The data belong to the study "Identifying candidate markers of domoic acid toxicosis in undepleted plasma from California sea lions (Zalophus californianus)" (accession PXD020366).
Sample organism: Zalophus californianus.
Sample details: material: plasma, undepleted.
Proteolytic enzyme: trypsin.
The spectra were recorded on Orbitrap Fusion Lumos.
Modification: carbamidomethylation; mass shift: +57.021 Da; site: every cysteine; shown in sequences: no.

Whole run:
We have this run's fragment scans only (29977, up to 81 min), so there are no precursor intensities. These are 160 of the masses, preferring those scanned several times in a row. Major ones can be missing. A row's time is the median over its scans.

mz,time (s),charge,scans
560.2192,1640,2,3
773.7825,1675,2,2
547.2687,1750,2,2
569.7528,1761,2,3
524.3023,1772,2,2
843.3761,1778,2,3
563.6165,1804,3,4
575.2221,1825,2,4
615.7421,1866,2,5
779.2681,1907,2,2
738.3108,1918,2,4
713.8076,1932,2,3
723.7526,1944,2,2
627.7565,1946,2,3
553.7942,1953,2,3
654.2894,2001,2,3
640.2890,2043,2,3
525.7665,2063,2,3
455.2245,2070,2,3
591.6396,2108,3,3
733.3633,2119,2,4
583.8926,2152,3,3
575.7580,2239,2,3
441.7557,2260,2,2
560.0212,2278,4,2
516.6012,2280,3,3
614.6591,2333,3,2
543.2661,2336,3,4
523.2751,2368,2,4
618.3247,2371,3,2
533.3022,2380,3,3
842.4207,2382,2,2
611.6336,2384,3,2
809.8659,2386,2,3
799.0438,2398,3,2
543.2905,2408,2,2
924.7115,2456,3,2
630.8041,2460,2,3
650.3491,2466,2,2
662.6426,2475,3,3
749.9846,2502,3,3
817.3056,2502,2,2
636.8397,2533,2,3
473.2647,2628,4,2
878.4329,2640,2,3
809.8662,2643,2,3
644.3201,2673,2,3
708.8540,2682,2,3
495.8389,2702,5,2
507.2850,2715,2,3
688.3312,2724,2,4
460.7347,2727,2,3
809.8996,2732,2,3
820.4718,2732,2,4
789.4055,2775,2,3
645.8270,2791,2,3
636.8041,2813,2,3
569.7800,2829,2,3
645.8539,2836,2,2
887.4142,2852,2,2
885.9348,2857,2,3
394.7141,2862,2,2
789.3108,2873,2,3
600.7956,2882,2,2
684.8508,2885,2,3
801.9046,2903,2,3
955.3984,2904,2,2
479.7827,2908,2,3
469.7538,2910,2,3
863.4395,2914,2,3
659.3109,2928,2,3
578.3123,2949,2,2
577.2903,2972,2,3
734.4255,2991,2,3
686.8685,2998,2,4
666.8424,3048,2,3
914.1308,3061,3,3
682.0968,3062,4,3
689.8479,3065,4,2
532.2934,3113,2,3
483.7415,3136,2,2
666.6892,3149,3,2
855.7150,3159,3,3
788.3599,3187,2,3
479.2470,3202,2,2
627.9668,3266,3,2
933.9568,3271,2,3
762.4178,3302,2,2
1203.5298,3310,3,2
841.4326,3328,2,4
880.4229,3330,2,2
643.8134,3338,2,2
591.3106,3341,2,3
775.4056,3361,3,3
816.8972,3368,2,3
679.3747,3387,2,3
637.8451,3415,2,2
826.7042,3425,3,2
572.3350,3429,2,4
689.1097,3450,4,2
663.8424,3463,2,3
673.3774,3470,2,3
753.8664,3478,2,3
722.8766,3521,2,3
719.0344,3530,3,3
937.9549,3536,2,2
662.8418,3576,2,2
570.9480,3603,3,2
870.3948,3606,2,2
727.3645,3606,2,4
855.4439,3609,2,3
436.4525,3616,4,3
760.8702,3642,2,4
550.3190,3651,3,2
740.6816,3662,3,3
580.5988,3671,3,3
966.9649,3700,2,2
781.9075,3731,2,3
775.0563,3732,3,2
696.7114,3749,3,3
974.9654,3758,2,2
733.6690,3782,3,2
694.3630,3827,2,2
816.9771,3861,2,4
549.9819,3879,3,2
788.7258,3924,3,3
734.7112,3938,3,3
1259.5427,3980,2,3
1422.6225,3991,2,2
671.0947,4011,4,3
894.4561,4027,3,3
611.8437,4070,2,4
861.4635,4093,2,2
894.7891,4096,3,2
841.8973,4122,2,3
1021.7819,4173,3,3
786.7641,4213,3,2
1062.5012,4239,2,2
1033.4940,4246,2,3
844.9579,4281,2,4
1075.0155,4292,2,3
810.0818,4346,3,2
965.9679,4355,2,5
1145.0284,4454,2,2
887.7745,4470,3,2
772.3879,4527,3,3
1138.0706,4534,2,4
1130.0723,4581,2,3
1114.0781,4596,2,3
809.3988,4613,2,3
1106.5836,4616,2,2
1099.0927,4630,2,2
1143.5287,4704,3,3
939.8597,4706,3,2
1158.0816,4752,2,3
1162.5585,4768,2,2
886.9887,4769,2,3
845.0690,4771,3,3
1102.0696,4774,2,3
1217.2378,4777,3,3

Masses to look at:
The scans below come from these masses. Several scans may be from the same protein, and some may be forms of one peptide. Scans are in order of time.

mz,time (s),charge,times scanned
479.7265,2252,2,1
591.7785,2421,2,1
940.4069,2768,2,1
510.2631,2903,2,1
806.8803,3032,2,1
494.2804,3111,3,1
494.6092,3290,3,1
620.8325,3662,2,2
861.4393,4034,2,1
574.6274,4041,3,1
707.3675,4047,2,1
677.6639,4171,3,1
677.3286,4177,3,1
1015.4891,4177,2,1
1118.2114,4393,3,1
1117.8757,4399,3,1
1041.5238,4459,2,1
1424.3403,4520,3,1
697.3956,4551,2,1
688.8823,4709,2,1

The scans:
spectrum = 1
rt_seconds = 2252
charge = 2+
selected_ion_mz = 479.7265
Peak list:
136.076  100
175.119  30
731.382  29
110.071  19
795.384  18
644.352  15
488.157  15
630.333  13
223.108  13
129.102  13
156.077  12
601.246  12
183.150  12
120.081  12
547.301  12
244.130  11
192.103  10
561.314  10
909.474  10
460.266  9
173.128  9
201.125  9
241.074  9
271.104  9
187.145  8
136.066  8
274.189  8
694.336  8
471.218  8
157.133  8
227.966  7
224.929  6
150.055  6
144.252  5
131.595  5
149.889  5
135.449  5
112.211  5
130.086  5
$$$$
Peak labels: 175.119 y1 +R; 274.189 y2 +V; 460.266 y3 +W; 547.301 y4 +S; 694.336 y5 +M[Oxidation]; 795.384 y6 +T; 630.333 y5-CH4SO; 731.382 y6-CH4SO; 471.218 prec-NH3 2+; 136.076 imm Y
Top hit: YTM[Oxidation]SWVR (99%)

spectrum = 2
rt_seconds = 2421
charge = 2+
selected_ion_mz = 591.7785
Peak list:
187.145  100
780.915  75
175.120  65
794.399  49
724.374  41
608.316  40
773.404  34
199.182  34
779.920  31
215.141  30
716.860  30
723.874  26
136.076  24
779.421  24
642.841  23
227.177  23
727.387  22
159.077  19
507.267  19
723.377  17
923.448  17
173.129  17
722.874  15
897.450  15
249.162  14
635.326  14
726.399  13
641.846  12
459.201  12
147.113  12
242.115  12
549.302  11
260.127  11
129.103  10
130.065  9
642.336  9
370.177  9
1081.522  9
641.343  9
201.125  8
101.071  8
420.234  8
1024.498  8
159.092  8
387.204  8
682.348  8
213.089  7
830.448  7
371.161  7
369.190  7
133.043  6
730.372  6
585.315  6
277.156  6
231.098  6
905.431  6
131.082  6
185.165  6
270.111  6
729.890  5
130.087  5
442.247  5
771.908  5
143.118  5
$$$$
Peak labels: 147.113 y1 +K; 420.234 y3 +CI; 507.267 y4 +S; 608.316 y5 +T; 794.399 y6 +W; 923.448 y7 +E; 1024.498 y8 +T; 1081.522 y9 +G; 159.077 b2 +TG; 260.127 b3 +T; 129.103 y1-H2O; 130.087 y1-NH3; 905.431 y7-H2O; 242.115 b3-H2O; 371.161 b4-H2O; 131.082 a2; 133.043 imm C(cam); 159.092 imm W
Top hit: TGTEWTSCIK (99%)
Source protein: Complement C2 (C2, A0A6J2E094)

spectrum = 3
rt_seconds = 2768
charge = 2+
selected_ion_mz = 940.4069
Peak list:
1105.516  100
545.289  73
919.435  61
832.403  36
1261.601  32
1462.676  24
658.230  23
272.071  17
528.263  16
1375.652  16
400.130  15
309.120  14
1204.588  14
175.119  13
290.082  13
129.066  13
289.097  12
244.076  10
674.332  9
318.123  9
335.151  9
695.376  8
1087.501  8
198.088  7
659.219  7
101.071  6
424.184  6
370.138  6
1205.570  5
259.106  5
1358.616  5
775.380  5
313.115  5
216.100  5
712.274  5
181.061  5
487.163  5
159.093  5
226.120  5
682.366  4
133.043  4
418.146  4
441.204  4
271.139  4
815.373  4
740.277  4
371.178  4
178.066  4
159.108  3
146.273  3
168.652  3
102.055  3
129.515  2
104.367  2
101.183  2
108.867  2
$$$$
Peak labels: 175.119 y1 +R; 335.151 y2 +C; 545.289 y4 +PI; 674.332 y5 +E; 775.380 y6 +T; 832.403 y7 +G; 919.435 y8 +S; 1105.516 y9 +W; 1204.588 y10 +V; 1261.601 y11 +G; 1375.652 y12 +N; 1462.676 y13 +S; 290.082 b2 +EC; 418.146 b3 +Q; 318.123 y2-NH3; 528.263 y4-NH3; 815.373 y7-NH3; 1087.501 y9-H2O; 1358.616 y12-NH3; 272.071 b2-H2O; 400.130 b3-H2O; 487.163 b4-H2O; 658.230 b6-H2O; 102.055 a1; 198.088 internal QS-H2O; 216.100 internal QS; 259.106 internal SNG; 271.139 internal NGV; 289.097 internal CQ; 371.178 internal PIC; 101.071 imm Q; 133.043 imm C(cam); 159.093 imm W
Top hit: ECQSNGVWSGTEPICR (99%)
Source protein: Complement C2 (C2, A0A6J2E094)

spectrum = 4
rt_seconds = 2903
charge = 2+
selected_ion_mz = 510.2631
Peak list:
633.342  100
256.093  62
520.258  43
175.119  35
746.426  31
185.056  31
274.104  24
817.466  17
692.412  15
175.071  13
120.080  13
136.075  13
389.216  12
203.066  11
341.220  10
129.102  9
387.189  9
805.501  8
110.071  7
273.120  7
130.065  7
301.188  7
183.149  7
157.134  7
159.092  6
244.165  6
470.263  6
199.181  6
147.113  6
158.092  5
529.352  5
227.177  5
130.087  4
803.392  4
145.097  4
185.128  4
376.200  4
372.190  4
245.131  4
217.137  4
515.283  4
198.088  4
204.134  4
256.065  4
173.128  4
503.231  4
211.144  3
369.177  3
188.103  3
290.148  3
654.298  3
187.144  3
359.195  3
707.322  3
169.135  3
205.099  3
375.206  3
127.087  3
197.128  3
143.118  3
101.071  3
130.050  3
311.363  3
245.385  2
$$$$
Peak labels: 175.119 y1 +R; 290.148 y2 +D; 389.216 y3 +V; 520.258 y4 +M; 633.342 y5 +L; 746.426 y6 +I; 817.466 y7 +A; 203.066 b2 +DS; 274.104 b3 +A; 387.189 b4 +I; 158.092 y1-NH3; 273.120 y2-NH3; 372.190 y3-NH3; 503.231 y4-NH3; 185.056 b2-H2O; 256.093 b3-H2O; 369.177 b4-H2O; 175.071 a2; 359.195 a4; 157.134 internal AI-CO; 185.128 internal AI; 199.181 internal IL-CO; 217.137 internal LM-CO; 227.177 internal IL; 245.131 internal LM
Top hit: DSAILMVDR (99%)
Source protein: Complement C2 (C2, A0A6J2E094)

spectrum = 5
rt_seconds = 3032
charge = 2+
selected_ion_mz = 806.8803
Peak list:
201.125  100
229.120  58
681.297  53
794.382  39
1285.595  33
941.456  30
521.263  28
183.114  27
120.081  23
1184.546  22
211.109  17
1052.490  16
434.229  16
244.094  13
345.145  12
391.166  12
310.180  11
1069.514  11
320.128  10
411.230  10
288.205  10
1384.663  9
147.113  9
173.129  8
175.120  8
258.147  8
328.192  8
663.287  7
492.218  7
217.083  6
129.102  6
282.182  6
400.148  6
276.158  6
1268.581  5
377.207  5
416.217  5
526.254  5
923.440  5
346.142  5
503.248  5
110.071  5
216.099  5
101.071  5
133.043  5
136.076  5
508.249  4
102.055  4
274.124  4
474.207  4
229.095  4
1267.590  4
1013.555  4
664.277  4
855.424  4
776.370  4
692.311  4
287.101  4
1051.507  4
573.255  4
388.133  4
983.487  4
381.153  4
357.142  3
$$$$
Peak labels: 147.113 y1 +K; 276.158 y2 +E; 377.207 y3 +T; 434.229 y4 +G; 521.263 y5 +S; 681.297 y6 +C; 794.382 y7 +L; 941.456 y8 +F; 1069.514 y9 +Q; 1184.546 y10 +D; 1285.595 y11 +T; 1384.663 y12 +V; 229.120 b2 +EV; 328.192 b3 +V; 129.102 y1-H2O; 258.147 y2-H2O; 416.217 y4-H2O; 503.248 y5-H2O; 663.287 y6-H2O; 664.277 y6-NH3; 776.370 y7-H2O; 923.440 y8-H2O; 1051.507 y9-H2O; 1052.490 y9-NH3; 1267.590 y11-H2O; 1268.581 y11-NH3; 211.109 b2-H2O; 310.180 b3-H2O; 411.230 b4-H2O; 526.254 b5-H2O; 102.055 a1; 201.125 a2; 216.099 internal DQ-CO; 217.083 internal TD; 244.094 internal DQ; 274.124 internal LC; 345.145 internal TDQ; 391.166 internal DQF; 492.218 internal TDQF; 101.071 imm Q; 120.081 imm F; 133.043 imm C(cam)
Top hit: EVVTDQFLCSGTEK (99%)
Source protein: Complement C2 (C2, A0A6J2E094)

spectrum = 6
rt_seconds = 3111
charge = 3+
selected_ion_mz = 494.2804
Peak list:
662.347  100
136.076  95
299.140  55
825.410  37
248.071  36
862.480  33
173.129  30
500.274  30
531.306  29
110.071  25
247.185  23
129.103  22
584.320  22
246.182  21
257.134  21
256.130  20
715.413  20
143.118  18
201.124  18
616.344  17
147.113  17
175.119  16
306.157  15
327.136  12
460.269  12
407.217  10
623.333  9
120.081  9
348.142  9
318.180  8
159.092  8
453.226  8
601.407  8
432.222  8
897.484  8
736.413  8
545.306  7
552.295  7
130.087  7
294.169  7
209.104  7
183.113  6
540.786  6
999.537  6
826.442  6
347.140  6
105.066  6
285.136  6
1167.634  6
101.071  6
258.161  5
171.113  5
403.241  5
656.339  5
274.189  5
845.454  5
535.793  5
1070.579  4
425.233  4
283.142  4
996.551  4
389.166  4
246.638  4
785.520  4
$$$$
Peak labels: 147.113 y1 +K; 318.180 y3 +GN; 432.222 y4 +N; 545.306 y5 +L; 616.344 y6 +A; 715.413 y7 +V; 862.480 y8 +F; 999.537 y9 +H; 500.274 y9 2+; 1070.579 y10 +A; 535.793 y10 2+; 1167.634 y11 +P; 584.320 y11 2+; 201.124 b2 +LS; 129.103 y1-H2O; 130.087 y1-NH3; 845.454 y8-NH3; 183.113 b2-H2O; 173.129 a2; 306.157 internal PAH; 453.226 internal PAHF; 552.295 internal PAHFV; 623.333 internal PAHFVA; 110.071 imm H; 120.081 imm F
Top hit: LSIPAHFVALNGNK (99%)
Source protein: Complement C2 (C2, A0A6J2E094)

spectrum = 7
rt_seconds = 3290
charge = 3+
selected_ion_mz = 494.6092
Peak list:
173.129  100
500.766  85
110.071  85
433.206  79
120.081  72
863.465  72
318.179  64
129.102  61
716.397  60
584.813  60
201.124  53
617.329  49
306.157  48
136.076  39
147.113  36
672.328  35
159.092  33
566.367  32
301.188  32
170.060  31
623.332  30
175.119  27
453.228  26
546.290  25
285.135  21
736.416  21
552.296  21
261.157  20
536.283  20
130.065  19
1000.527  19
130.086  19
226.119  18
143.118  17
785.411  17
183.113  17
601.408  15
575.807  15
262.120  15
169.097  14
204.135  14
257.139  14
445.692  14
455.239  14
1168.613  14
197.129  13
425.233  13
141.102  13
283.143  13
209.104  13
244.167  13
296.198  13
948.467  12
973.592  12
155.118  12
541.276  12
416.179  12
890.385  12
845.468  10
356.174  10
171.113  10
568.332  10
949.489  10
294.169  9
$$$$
Compared with scan 6, this peptide measures about 0.99 Da heavier. The peaks in common include scan 6's b2, y1 and y3. Moved by the same mass: that scan's y4 to 433.206, y5 to 546.290, y6 to 617.329, y7 to 716.397, y8 to 863.465.
Peak labels: 147.113 y1 +K; 261.157 y2 +N; 318.179 y3 +G; 433.206 y4 +N[Deamidated]; 546.290 y5 +L; 617.329 y6 +A; 716.397 y7 +V; 863.465 y8 +F; 1000.527 y9 +H; 500.766 y9 2+; 536.283 y10 2+ +A; 1168.613 y11 +P; 584.813 y11 2+; 201.124 b2 +LS; 129.102 y1-H2O; 130.086 y1-NH3; 416.179 y4-NH3; 183.113 b2-H2O; 296.198 b3-H2O; 173.129 a2; 141.102 internal PA-CO; 143.118 internal VA-CO; 169.097 internal PA; 171.113 internal VA; 209.104 internal AH; 257.139 internal HF-CO; 285.135 internal HF; 306.157 internal PAH; 356.174 internal AHF; 453.228 internal PAHF; 455.239 internal AHFV; 552.296 internal PAHFV; 623.332 internal PAHFVA; 110.071 imm H; 120.081 imm F
Top hit: LSIPAHFVALN[Deamidated]GNK (99%)
Source protein: Complement C2 (C2, A0A6J2E094)

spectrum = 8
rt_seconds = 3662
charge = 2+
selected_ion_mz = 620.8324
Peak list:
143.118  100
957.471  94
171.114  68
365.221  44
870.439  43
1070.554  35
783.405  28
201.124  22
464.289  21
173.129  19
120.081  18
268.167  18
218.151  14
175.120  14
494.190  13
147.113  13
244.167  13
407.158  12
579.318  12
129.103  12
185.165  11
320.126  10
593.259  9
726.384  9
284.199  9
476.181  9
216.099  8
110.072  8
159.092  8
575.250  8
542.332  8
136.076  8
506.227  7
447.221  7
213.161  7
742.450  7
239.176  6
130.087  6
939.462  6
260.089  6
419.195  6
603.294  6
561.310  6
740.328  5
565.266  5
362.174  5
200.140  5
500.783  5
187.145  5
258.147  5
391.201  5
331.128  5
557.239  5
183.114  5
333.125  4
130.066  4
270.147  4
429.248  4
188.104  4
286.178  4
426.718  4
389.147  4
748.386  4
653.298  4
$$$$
Peak labels: 147.113 y1 +K; 218.151 y2 +A; 365.221 y3 +F; 464.289 y4 +V; 579.318 y5 +D; 726.384 y6 +F; 783.405 y7 +G; 870.439 y8 +S; 957.471 y9 +S; 1070.554 y10 +I; 171.114 b2 +AV; 284.199 b3 +I; 129.103 y1-H2O; 130.087 y1-NH3; 200.140 y2-H2O; 201.124 y2-NH3; 561.310 y5-H2O; 426.718 y8-H2O 2+; 939.462 y9-H2O; 143.118 a2; 185.165 internal VI-CO; 213.161 internal VI; 320.126 internal GFD; 362.174 internal FDV; 407.158 internal SGFD; 419.195 internal GFDV; 120.081 imm F
Top hit: AVISSGFDVFAK (99%)
Source protein: Complement C2 (C2, A0A6J2E094)

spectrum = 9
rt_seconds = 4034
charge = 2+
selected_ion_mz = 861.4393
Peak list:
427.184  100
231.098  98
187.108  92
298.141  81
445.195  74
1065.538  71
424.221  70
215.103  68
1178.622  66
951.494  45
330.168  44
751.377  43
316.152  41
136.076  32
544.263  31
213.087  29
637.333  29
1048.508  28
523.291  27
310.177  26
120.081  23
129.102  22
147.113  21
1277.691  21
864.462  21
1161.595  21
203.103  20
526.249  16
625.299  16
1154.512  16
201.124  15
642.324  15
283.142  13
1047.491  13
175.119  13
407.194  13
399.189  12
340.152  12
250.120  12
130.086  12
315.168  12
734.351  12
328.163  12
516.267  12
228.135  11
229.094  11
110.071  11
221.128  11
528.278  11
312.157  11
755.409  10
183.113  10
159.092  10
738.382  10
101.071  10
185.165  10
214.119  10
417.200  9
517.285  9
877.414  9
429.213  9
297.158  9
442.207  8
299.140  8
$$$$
Peak labels: 147.113 y1 +K; 310.177 y2 +Y; 424.221 y3 +N; 523.291 y4 +V; 637.333 y5 +N; 751.377 y6 +N; 864.462 y7 +L; 951.494 y8 +S; 1065.538 y9 +N; 1178.622 y10 +I; 1277.691 y11 +V; 215.103 b2 +DV; 316.152 b3 +T; 445.195 b4 +E; 544.263 b5 +V; 129.102 y1-H2O; 130.086 y1-NH3; 407.194 y3-NH3; 734.351 y6-NH3; 1048.508 y9-NH3; 1161.595 y10-NH3; 298.141 b3-H2O; 427.184 b4-H2O; 526.249 b5-H2O; 187.108 a2; 417.200 a4; 516.267 a5; 183.113 internal VT-H2O; 201.124 internal VT; 203.103 internal TE-CO; 213.087 internal TE-H2O; 214.119 internal NV; 228.135 internal IN; 229.094 internal NN; 231.098 internal TE; 297.158 internal INS-H2O; 312.157 internal VTE-H2O; 315.168 internal INS; 328.163 internal NNV; 330.168 internal VTE; 429.213 internal NSLN; 442.207 internal NNVN; 136.076 imm Y
Top hit: DVTEVINSLNNVNYK (99%)
Source protein: Complement C2 (C2, A0A6J2E094)

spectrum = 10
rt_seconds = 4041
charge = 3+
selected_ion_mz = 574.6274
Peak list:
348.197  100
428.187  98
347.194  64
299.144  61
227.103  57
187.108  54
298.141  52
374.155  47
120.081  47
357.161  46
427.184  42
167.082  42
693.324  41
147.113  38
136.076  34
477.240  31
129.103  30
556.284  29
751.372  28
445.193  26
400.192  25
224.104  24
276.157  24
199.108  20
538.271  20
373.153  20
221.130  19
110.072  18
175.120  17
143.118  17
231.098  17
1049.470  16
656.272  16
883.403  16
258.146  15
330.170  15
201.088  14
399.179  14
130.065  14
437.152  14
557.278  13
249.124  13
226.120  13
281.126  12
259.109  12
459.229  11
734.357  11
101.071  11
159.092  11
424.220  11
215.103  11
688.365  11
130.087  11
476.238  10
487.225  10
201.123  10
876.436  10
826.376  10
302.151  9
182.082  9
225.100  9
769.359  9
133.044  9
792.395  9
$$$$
Same neutral mass as scan 9, at another charge and at about the same time. Shared peaks include that scan's b2, b4, y1, y3 and y6.
Peak labels: 147.113 y1 +K; 424.220 y3 +NY; 751.372 y6 +NNV; 215.103 b2 +DV; 445.193 b4 +TE; 129.103 y1-H2O; 130.087 y1-NH3; 298.141 b3-H2O; 427.184 b4-H2O; 187.108 a2; 330.170 internal VTE; 136.076 imm Y
Top hit: DVTEVINSLNNVNYK (90%)
Source protein: Complement C2 (C2, A0A6J2E094)

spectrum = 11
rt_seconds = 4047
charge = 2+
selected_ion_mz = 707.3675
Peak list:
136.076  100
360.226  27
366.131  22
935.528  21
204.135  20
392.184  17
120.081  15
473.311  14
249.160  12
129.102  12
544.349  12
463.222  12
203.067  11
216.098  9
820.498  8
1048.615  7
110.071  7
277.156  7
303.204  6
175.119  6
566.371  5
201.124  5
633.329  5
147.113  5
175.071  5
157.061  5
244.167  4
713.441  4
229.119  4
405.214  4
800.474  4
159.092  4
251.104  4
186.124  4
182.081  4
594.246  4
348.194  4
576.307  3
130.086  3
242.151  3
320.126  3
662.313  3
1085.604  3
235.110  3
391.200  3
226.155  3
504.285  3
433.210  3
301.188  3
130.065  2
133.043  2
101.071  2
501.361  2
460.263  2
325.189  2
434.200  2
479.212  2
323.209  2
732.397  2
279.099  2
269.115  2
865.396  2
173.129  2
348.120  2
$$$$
Peak labels: 147.113 y1 +K; 204.135 y2 +G; 303.204 y3 +V; 360.226 y4 +G; 473.311 y5 +I; 544.349 y6 +A; 820.498 y8 +IY; 935.528 y9 +D; 1048.615 y10 +L; 203.067 b2 +SD; 366.131 b3 +Y; 479.212 b4 +L; 594.246 b5 +D; 129.102 y1-H2O; 130.086 y1-NH3; 186.124 y2-H2O; 348.120 b3-H2O; 175.071 a2; 201.124 internal LD-CO; 229.119 internal LD; 235.110 internal YA; 242.151 internal AIG; 249.160 internal YL-CO; 251.104 internal DY-CO; 277.156 internal YL; 279.099 internal DY; 348.194 internal IYA; 392.184 internal DYL; 405.214 internal YAIG; 463.222 internal DIYA; 136.076 imm Y
Top hit: SDYLDIYAIGVGK (99%)
Source protein: Complement C2 (C2, A0A6J2E094)

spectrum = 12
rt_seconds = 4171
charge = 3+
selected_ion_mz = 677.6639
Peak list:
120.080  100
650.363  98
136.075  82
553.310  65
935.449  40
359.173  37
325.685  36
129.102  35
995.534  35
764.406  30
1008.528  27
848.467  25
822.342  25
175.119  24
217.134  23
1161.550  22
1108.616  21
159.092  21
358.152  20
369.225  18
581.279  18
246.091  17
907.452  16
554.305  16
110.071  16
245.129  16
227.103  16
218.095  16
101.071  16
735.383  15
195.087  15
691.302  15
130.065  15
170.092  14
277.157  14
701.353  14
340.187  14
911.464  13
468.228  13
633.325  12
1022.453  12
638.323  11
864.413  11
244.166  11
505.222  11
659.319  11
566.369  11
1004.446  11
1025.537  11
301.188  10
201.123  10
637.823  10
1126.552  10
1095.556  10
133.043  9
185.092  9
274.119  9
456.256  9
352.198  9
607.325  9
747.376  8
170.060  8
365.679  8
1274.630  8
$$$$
Peak labels: 175.119 y1 +R; 369.225 y3 +PP; 456.256 y4 +S; 553.310 y5 +P; 277.157 y5 2+; 650.363 y6 +P; 325.685 y6 2+; 764.406 y7 +N; 911.464 y8 +F; 1008.528 y9 +P; 1095.556 y10 +S; 195.087 b2 +GH; 358.152 b3 +Y; 505.222 b4 +F; 691.302 b5 +W; 822.342 b6 +M; 1022.453 b8 +LS; 352.198 y3-NH3; 747.376 y7-NH3; 1004.446 b8-H2O; 185.092 internal SP; 201.123 internal LS; 217.134 internal PF-CO; 245.129 internal PF; 359.173 internal PFN; 110.071 imm H; 120.080 imm F; 136.075 imm Y; 159.092 imm W
Top hit: GHYFWMLSPFNPPSPPR at M+1 (99%)
Source protein: Proteoglycan 4 isoform X1 (PRG4, A0A6J2EH50)

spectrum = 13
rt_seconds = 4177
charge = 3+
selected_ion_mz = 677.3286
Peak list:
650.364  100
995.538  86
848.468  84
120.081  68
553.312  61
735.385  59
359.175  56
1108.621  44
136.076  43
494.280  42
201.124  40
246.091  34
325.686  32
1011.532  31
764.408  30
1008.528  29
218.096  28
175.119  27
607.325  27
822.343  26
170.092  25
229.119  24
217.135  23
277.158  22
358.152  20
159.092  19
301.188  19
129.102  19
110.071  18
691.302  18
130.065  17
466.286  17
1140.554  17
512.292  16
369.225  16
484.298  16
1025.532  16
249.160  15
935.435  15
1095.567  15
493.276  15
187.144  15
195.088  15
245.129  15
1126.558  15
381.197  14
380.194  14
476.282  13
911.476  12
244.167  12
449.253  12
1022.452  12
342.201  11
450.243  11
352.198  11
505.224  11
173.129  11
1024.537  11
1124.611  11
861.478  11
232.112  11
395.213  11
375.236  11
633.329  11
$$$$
Peak labels: 175.119 y1 +R; 369.225 y3 +PP; 553.312 y5 +PS; 277.158 y5 2+; 650.364 y6 +P; 325.686 y6 2+; 764.408 y7 +N; 911.476 y8 +F; 1008.528 y9 +P; 1095.567 y10 +S; 195.088 b2 +GH; 358.152 b3 +Y; 505.224 b4 +F; 691.302 b5 +W; 822.343 b6 +M; 935.435 b7 +L; 1022.452 b8 +S; 352.198 y3-NH3; 359.175 internal PFN; 110.071 imm H; 120.081 imm F; 136.076 imm Y; 159.092 imm W
Top hit: GHYFWMLSPFNPPSPPR (99%)
Source protein: Proteoglycan 4 isoform X1 (PRG4, A0A6J2EH50)

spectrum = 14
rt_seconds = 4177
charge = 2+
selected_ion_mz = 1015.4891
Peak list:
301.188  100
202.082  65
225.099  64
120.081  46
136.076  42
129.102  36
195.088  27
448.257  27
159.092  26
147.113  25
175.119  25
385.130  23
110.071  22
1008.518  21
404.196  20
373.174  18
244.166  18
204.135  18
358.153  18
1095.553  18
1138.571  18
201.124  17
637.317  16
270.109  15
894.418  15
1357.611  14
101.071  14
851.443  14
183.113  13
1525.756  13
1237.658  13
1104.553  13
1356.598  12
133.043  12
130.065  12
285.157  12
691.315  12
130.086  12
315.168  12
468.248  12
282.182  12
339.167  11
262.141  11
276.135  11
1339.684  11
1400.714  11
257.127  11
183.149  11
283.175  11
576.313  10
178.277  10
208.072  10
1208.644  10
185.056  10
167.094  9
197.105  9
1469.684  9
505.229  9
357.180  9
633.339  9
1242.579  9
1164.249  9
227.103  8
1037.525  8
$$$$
The same neutral mass as scan 13, at another charge and at about the same time. Shared peaks include scan 13's b2, b3, b4, y1, y9 and y10.
Peak labels: 175.119 y1 +R; 1008.518 y9; 1095.553 y10 +S; 1208.644 y11 +L; 1339.684 y12 +M; 1525.756 y13 +W; 195.088 b2 +GH; 358.153 b3 +Y; 505.229 b4 +F; 633.339 y6-NH3; 167.094 a2; 110.071 imm H; 120.081 imm F; 136.076 imm Y; 159.092 imm W
Top hit: GHYFWMLSPFNPPSPPR (99%)
Source protein: Proteoglycan 4 isoform X1 (PRG4, A0A6J2EH50)

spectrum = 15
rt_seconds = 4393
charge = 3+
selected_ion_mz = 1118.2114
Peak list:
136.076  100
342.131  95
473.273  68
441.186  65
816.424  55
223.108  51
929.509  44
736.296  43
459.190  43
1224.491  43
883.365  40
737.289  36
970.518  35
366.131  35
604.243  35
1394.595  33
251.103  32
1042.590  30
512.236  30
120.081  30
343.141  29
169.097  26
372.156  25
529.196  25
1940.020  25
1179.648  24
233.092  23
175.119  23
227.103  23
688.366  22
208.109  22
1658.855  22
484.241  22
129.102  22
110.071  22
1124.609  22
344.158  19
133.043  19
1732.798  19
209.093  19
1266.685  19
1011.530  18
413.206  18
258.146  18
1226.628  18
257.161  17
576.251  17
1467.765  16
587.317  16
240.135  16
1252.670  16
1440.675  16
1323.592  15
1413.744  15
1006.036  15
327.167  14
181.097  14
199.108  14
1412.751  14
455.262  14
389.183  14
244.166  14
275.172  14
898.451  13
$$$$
Peak labels: 275.172 y2 +QK; 473.273 y4 +PT; 587.317 y5 +N; 688.366 y6 +T; 816.424 y8 +GA; 929.509 y9 +L; 1042.590 y10 +L; 1179.648 y11 +H; 1266.685 y12 +S; 1413.744 y13 +F; 1658.855 y16 +GTS; 1940.020 y19 +PAL; 970.518 y19 2+; 1006.036 y20 2+ +A; 389.183 b3 +QPY; 129.102 y1-H2O; 257.161 y2-H2O; 258.146 y2-NH3; 455.262 y4-H2O; 208.109 b2-H2O; 209.093 b2-NH3; 372.156 b3-NH3; 459.190 b4-NH3; 736.296 b6-H2O; 883.365 b7-H2O; 1224.491 b10-H2O; 1394.595 b12-H2O; 1732.798 b16-H2O; 169.097 internal AP; 181.097 internal PT-H2O; 199.108 internal PT; 223.108 internal YS-CO; 227.103 internal PE; 233.092 internal YS-H2O; 240.135 internal APA; 251.103 internal YS; 327.167 internal PTQ; 342.131 internal PED; 344.158 internal GATN; 366.131 internal SYD; 512.236 internal PEDVA; 529.196 internal YSYD; 110.071 imm H; 120.081 imm F; 136.076 imm Y
Top hit: QPYSYDFPEDVAPALGTSFSHLLGATNPTQK at M+1 (90%)
Source protein: Complement C2 (C2, A0A6J2E094)

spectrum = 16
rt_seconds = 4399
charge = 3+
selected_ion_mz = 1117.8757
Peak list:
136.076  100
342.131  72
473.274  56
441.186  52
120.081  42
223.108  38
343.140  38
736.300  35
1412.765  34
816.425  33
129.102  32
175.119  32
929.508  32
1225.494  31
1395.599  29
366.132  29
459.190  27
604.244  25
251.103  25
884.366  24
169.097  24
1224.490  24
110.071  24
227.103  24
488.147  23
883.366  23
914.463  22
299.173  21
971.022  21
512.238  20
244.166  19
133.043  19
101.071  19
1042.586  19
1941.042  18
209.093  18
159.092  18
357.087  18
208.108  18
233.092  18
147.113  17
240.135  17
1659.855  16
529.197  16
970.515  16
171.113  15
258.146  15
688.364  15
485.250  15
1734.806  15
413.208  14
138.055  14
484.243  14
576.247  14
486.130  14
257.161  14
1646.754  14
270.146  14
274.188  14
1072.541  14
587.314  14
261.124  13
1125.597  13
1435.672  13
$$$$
Peak labels: 147.113 y1 +K; 473.274 y4 +PTQ; 587.314 y5 +N; 688.364 y6 +T; 816.425 y8 +GA; 929.508 y9 +L; 1042.586 y10 +L; 970.515 y19 2+; 129.102 y1-H2O; 257.161 y2-H2O; 258.146 y2-NH3; 208.108 b2-H2O; 209.093 b2-NH3; 459.190 b4-NH3; 736.300 b6-H2O; 883.366 b7-H2O; 1224.490 b10-H2O; 101.071 a1; 240.135 internal APA; 342.131 internal PED; 366.132 internal SYD; 485.250 internal FSHL; 512.238 internal PEDVA; 529.197 internal YSYD; 110.071 imm H; 120.081 imm F; 136.076 imm Y; 884.366 b7-H2O isotope; 971.022 y19 2+ isotope; 1225.494 b10-H2O isotope
Top hit: QPYSYDFPEDVAPALGTSFSHLLGATNPTQK (90%)
Source protein: Complement C2 (C2, A0A6J2E094)

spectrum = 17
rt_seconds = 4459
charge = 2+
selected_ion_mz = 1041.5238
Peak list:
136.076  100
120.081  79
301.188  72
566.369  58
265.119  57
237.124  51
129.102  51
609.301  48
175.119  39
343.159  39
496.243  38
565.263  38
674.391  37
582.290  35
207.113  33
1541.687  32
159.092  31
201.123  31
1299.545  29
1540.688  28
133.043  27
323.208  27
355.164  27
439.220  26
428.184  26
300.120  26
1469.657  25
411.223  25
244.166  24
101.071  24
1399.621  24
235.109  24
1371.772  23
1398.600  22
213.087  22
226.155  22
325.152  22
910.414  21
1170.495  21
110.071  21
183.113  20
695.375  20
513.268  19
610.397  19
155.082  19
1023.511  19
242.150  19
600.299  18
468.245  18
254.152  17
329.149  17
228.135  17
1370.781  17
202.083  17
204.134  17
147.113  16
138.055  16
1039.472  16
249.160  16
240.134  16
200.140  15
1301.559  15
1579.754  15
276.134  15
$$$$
Peak labels: nothing assigned
Top hit: unidentified

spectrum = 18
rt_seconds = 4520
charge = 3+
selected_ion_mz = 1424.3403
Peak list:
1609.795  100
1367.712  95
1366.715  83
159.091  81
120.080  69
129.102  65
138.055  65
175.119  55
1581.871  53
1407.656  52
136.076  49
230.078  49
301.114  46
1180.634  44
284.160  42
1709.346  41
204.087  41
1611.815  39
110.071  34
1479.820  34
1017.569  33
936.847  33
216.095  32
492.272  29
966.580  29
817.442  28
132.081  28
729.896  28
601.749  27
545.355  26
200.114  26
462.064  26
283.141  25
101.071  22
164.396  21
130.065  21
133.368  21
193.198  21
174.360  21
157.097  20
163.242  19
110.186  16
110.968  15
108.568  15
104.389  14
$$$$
Peak labels: nothing assigned
Top hit: unidentified

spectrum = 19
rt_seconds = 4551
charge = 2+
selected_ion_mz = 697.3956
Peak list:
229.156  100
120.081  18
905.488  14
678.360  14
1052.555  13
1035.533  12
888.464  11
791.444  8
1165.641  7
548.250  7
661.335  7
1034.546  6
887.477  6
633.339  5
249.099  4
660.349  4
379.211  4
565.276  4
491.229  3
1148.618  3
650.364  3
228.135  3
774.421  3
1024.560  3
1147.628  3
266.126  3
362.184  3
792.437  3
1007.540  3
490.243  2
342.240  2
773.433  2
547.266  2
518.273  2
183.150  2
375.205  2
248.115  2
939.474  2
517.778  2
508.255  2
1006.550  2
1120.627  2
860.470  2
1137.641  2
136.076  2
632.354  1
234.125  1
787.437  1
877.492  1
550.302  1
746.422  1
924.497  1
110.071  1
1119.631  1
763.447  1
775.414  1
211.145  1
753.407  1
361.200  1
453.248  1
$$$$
Peak labels: 229.156 y2 +PL; 342.240 y3 +L; 266.126 b2 +QH; 379.211 b3 +L; 508.255 b4 +E; 565.276 b5 +G; 678.360 b6 +I; 791.444 b7 +L; 905.488 b8 +N; 453.248 b8 2+; 1052.555 b9 +F; 1165.641 b10 +L; 211.145 y2-H2O; 248.115 b2-H2O; 249.099 b2-NH3; 361.200 b3-H2O; 362.184 b3-NH3; 490.243 b4-H2O; 491.229 b4-NH3; 547.266 b5-H2O; 548.250 b5-NH3; 660.349 b6-H2O; 661.335 b6-NH3; 773.433 b7-H2O; 774.421 b7-NH3; 887.477 b8-H2O; 888.464 b8-NH3; 1034.546 b9-H2O; 1035.533 b9-NH3; 517.778 b9-H2O 2+; 518.273 b9-NH3 2+; 1147.628 b10-H2O; 1148.618 b10-NH3; 650.364 a6; 763.447 a7; 877.492 a8; 1024.560 a9; 1137.641 a10; 228.135 internal LN; 375.205 internal LNF; 110.071 imm H; 120.081 imm F
Top hit: QHLEGILNFLPL (99%)
Source protein: Complement C2 (C2, A0A6J2E094)

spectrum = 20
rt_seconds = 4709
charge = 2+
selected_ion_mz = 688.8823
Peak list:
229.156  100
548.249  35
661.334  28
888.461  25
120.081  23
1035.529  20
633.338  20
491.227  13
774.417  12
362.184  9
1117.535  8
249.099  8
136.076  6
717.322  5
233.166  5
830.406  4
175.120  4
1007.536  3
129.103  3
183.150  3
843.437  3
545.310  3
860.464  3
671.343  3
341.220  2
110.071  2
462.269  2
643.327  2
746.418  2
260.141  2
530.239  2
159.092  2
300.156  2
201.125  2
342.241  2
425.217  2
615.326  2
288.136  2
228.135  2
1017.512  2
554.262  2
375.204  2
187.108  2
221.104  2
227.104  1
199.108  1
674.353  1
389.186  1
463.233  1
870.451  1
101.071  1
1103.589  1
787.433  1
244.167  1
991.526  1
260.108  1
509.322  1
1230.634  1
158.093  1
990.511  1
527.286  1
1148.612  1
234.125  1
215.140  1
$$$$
Relative to scan 19, the neutral mass is about 17.03 Da lighter. The peaks in common include scan 19's y2 and y3. Shifted by that mass: scan 19's b2 to 249.099, b3 to 362.184, b4 to 491.227, b5 to 548.249, b6 to 661.334.
Peak labels: 229.156 y2 +PL; 342.241 y3 +L; 249.099 b2 +[Gln->pyro-Glu]-QH; 362.184 b3 +L; 491.227 b4 +E; 548.249 b5 +G; 661.334 b6 +I; 774.417 b7 +L; 888.461 b8 +N; 1035.529 b9 +F; 1148.612 b10 +L; 530.239 b5-H2O; 643.327 b6-H2O; 870.451 b8-H2O; 1017.512 b9-H2O; 221.104 a2; 463.233 a4; 633.338 a6; 746.418 a7; 860.464 a8; 1007.536 a9; 228.135 internal LN; 300.156 internal LEG; 341.220 internal ILN; 375.204 internal LNF; 101.071 imm Q; 110.071 imm H; 120.081 imm F
Top hit: [Gln->pyro-Glu]-QHLEGILNFLPL (99%)
Source protein: Complement C2 (C2, A0A6J2E094)

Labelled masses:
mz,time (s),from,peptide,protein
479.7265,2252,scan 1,YTM[Oxidation]SWVR,-
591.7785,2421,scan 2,TGTEWTSCIK,Complement C2 (A0A6J2E094)
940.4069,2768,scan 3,ECQSNGVWSGTEPICR,Complement C2 (A0A6J2E094)
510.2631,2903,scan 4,DSAILMVDR,Complement C2 (A0A6J2E094)
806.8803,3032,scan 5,EVVTDQFLCSGTEK,Complement C2 (A0A6J2E094)
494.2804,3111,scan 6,LSIPAHFVALNGNK,Complement C2 (A0A6J2E094)
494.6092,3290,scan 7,LSIPAHFVALN[Deamidated]GNK,Complement C2 (A0A6J2E094)
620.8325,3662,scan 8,AVISSGFDVFAK,Complement C2 (A0A6J2E094)
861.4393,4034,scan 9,DVTEVINSLNNVNYK,Complement C2 (A0A6J2E094)
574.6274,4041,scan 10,DVTEVINSLNNVNYK,Complement C2 (A0A6J2E094)
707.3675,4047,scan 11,SDYLDIYAIGVGK,Complement C2 (A0A6J2E094)
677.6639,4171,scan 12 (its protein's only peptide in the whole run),GHYFWMLSPFNPPSPPR at M+1,PRG4 (rests on one peptide)
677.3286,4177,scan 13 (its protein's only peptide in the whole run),GHYFWMLSPFNPPSPPR,PRG4 (rests on one peptide)
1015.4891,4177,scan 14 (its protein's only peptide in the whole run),GHYFWMLSPFNPPSPPR,PRG4 (rests on one peptide)
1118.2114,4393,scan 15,QPYSYDFPEDVAPALGTSFSHLLGATNPTQK at M+1,Complement C2 (A0A6J2E094)
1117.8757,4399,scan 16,QPYSYDFPEDVAPALGTSFSHLLGATNPTQK,Complement C2 (A0A6J2E094)
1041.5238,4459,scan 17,not assigned,-
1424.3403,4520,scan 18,not assigned,-
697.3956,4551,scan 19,QHLEGILNFLPL,Complement C2 (A0A6J2E094)
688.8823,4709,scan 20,[Gln->pyro-Glu]-QHLEGILNFLPL,Complement C2 (A0A6J2E094)

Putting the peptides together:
- Scans 2, 3, 4, 5, 6, 7, 8, 9, 10, 11, 15, 16, 19 and 20: 10 peptides of Complement C2 (C2, A0A6J2E094). These scans cover residues 210-256, 295-303, 335-349, 423-435, 558-569, 631-644, 651-660, 677-690 and 758-769 of its 769 residues.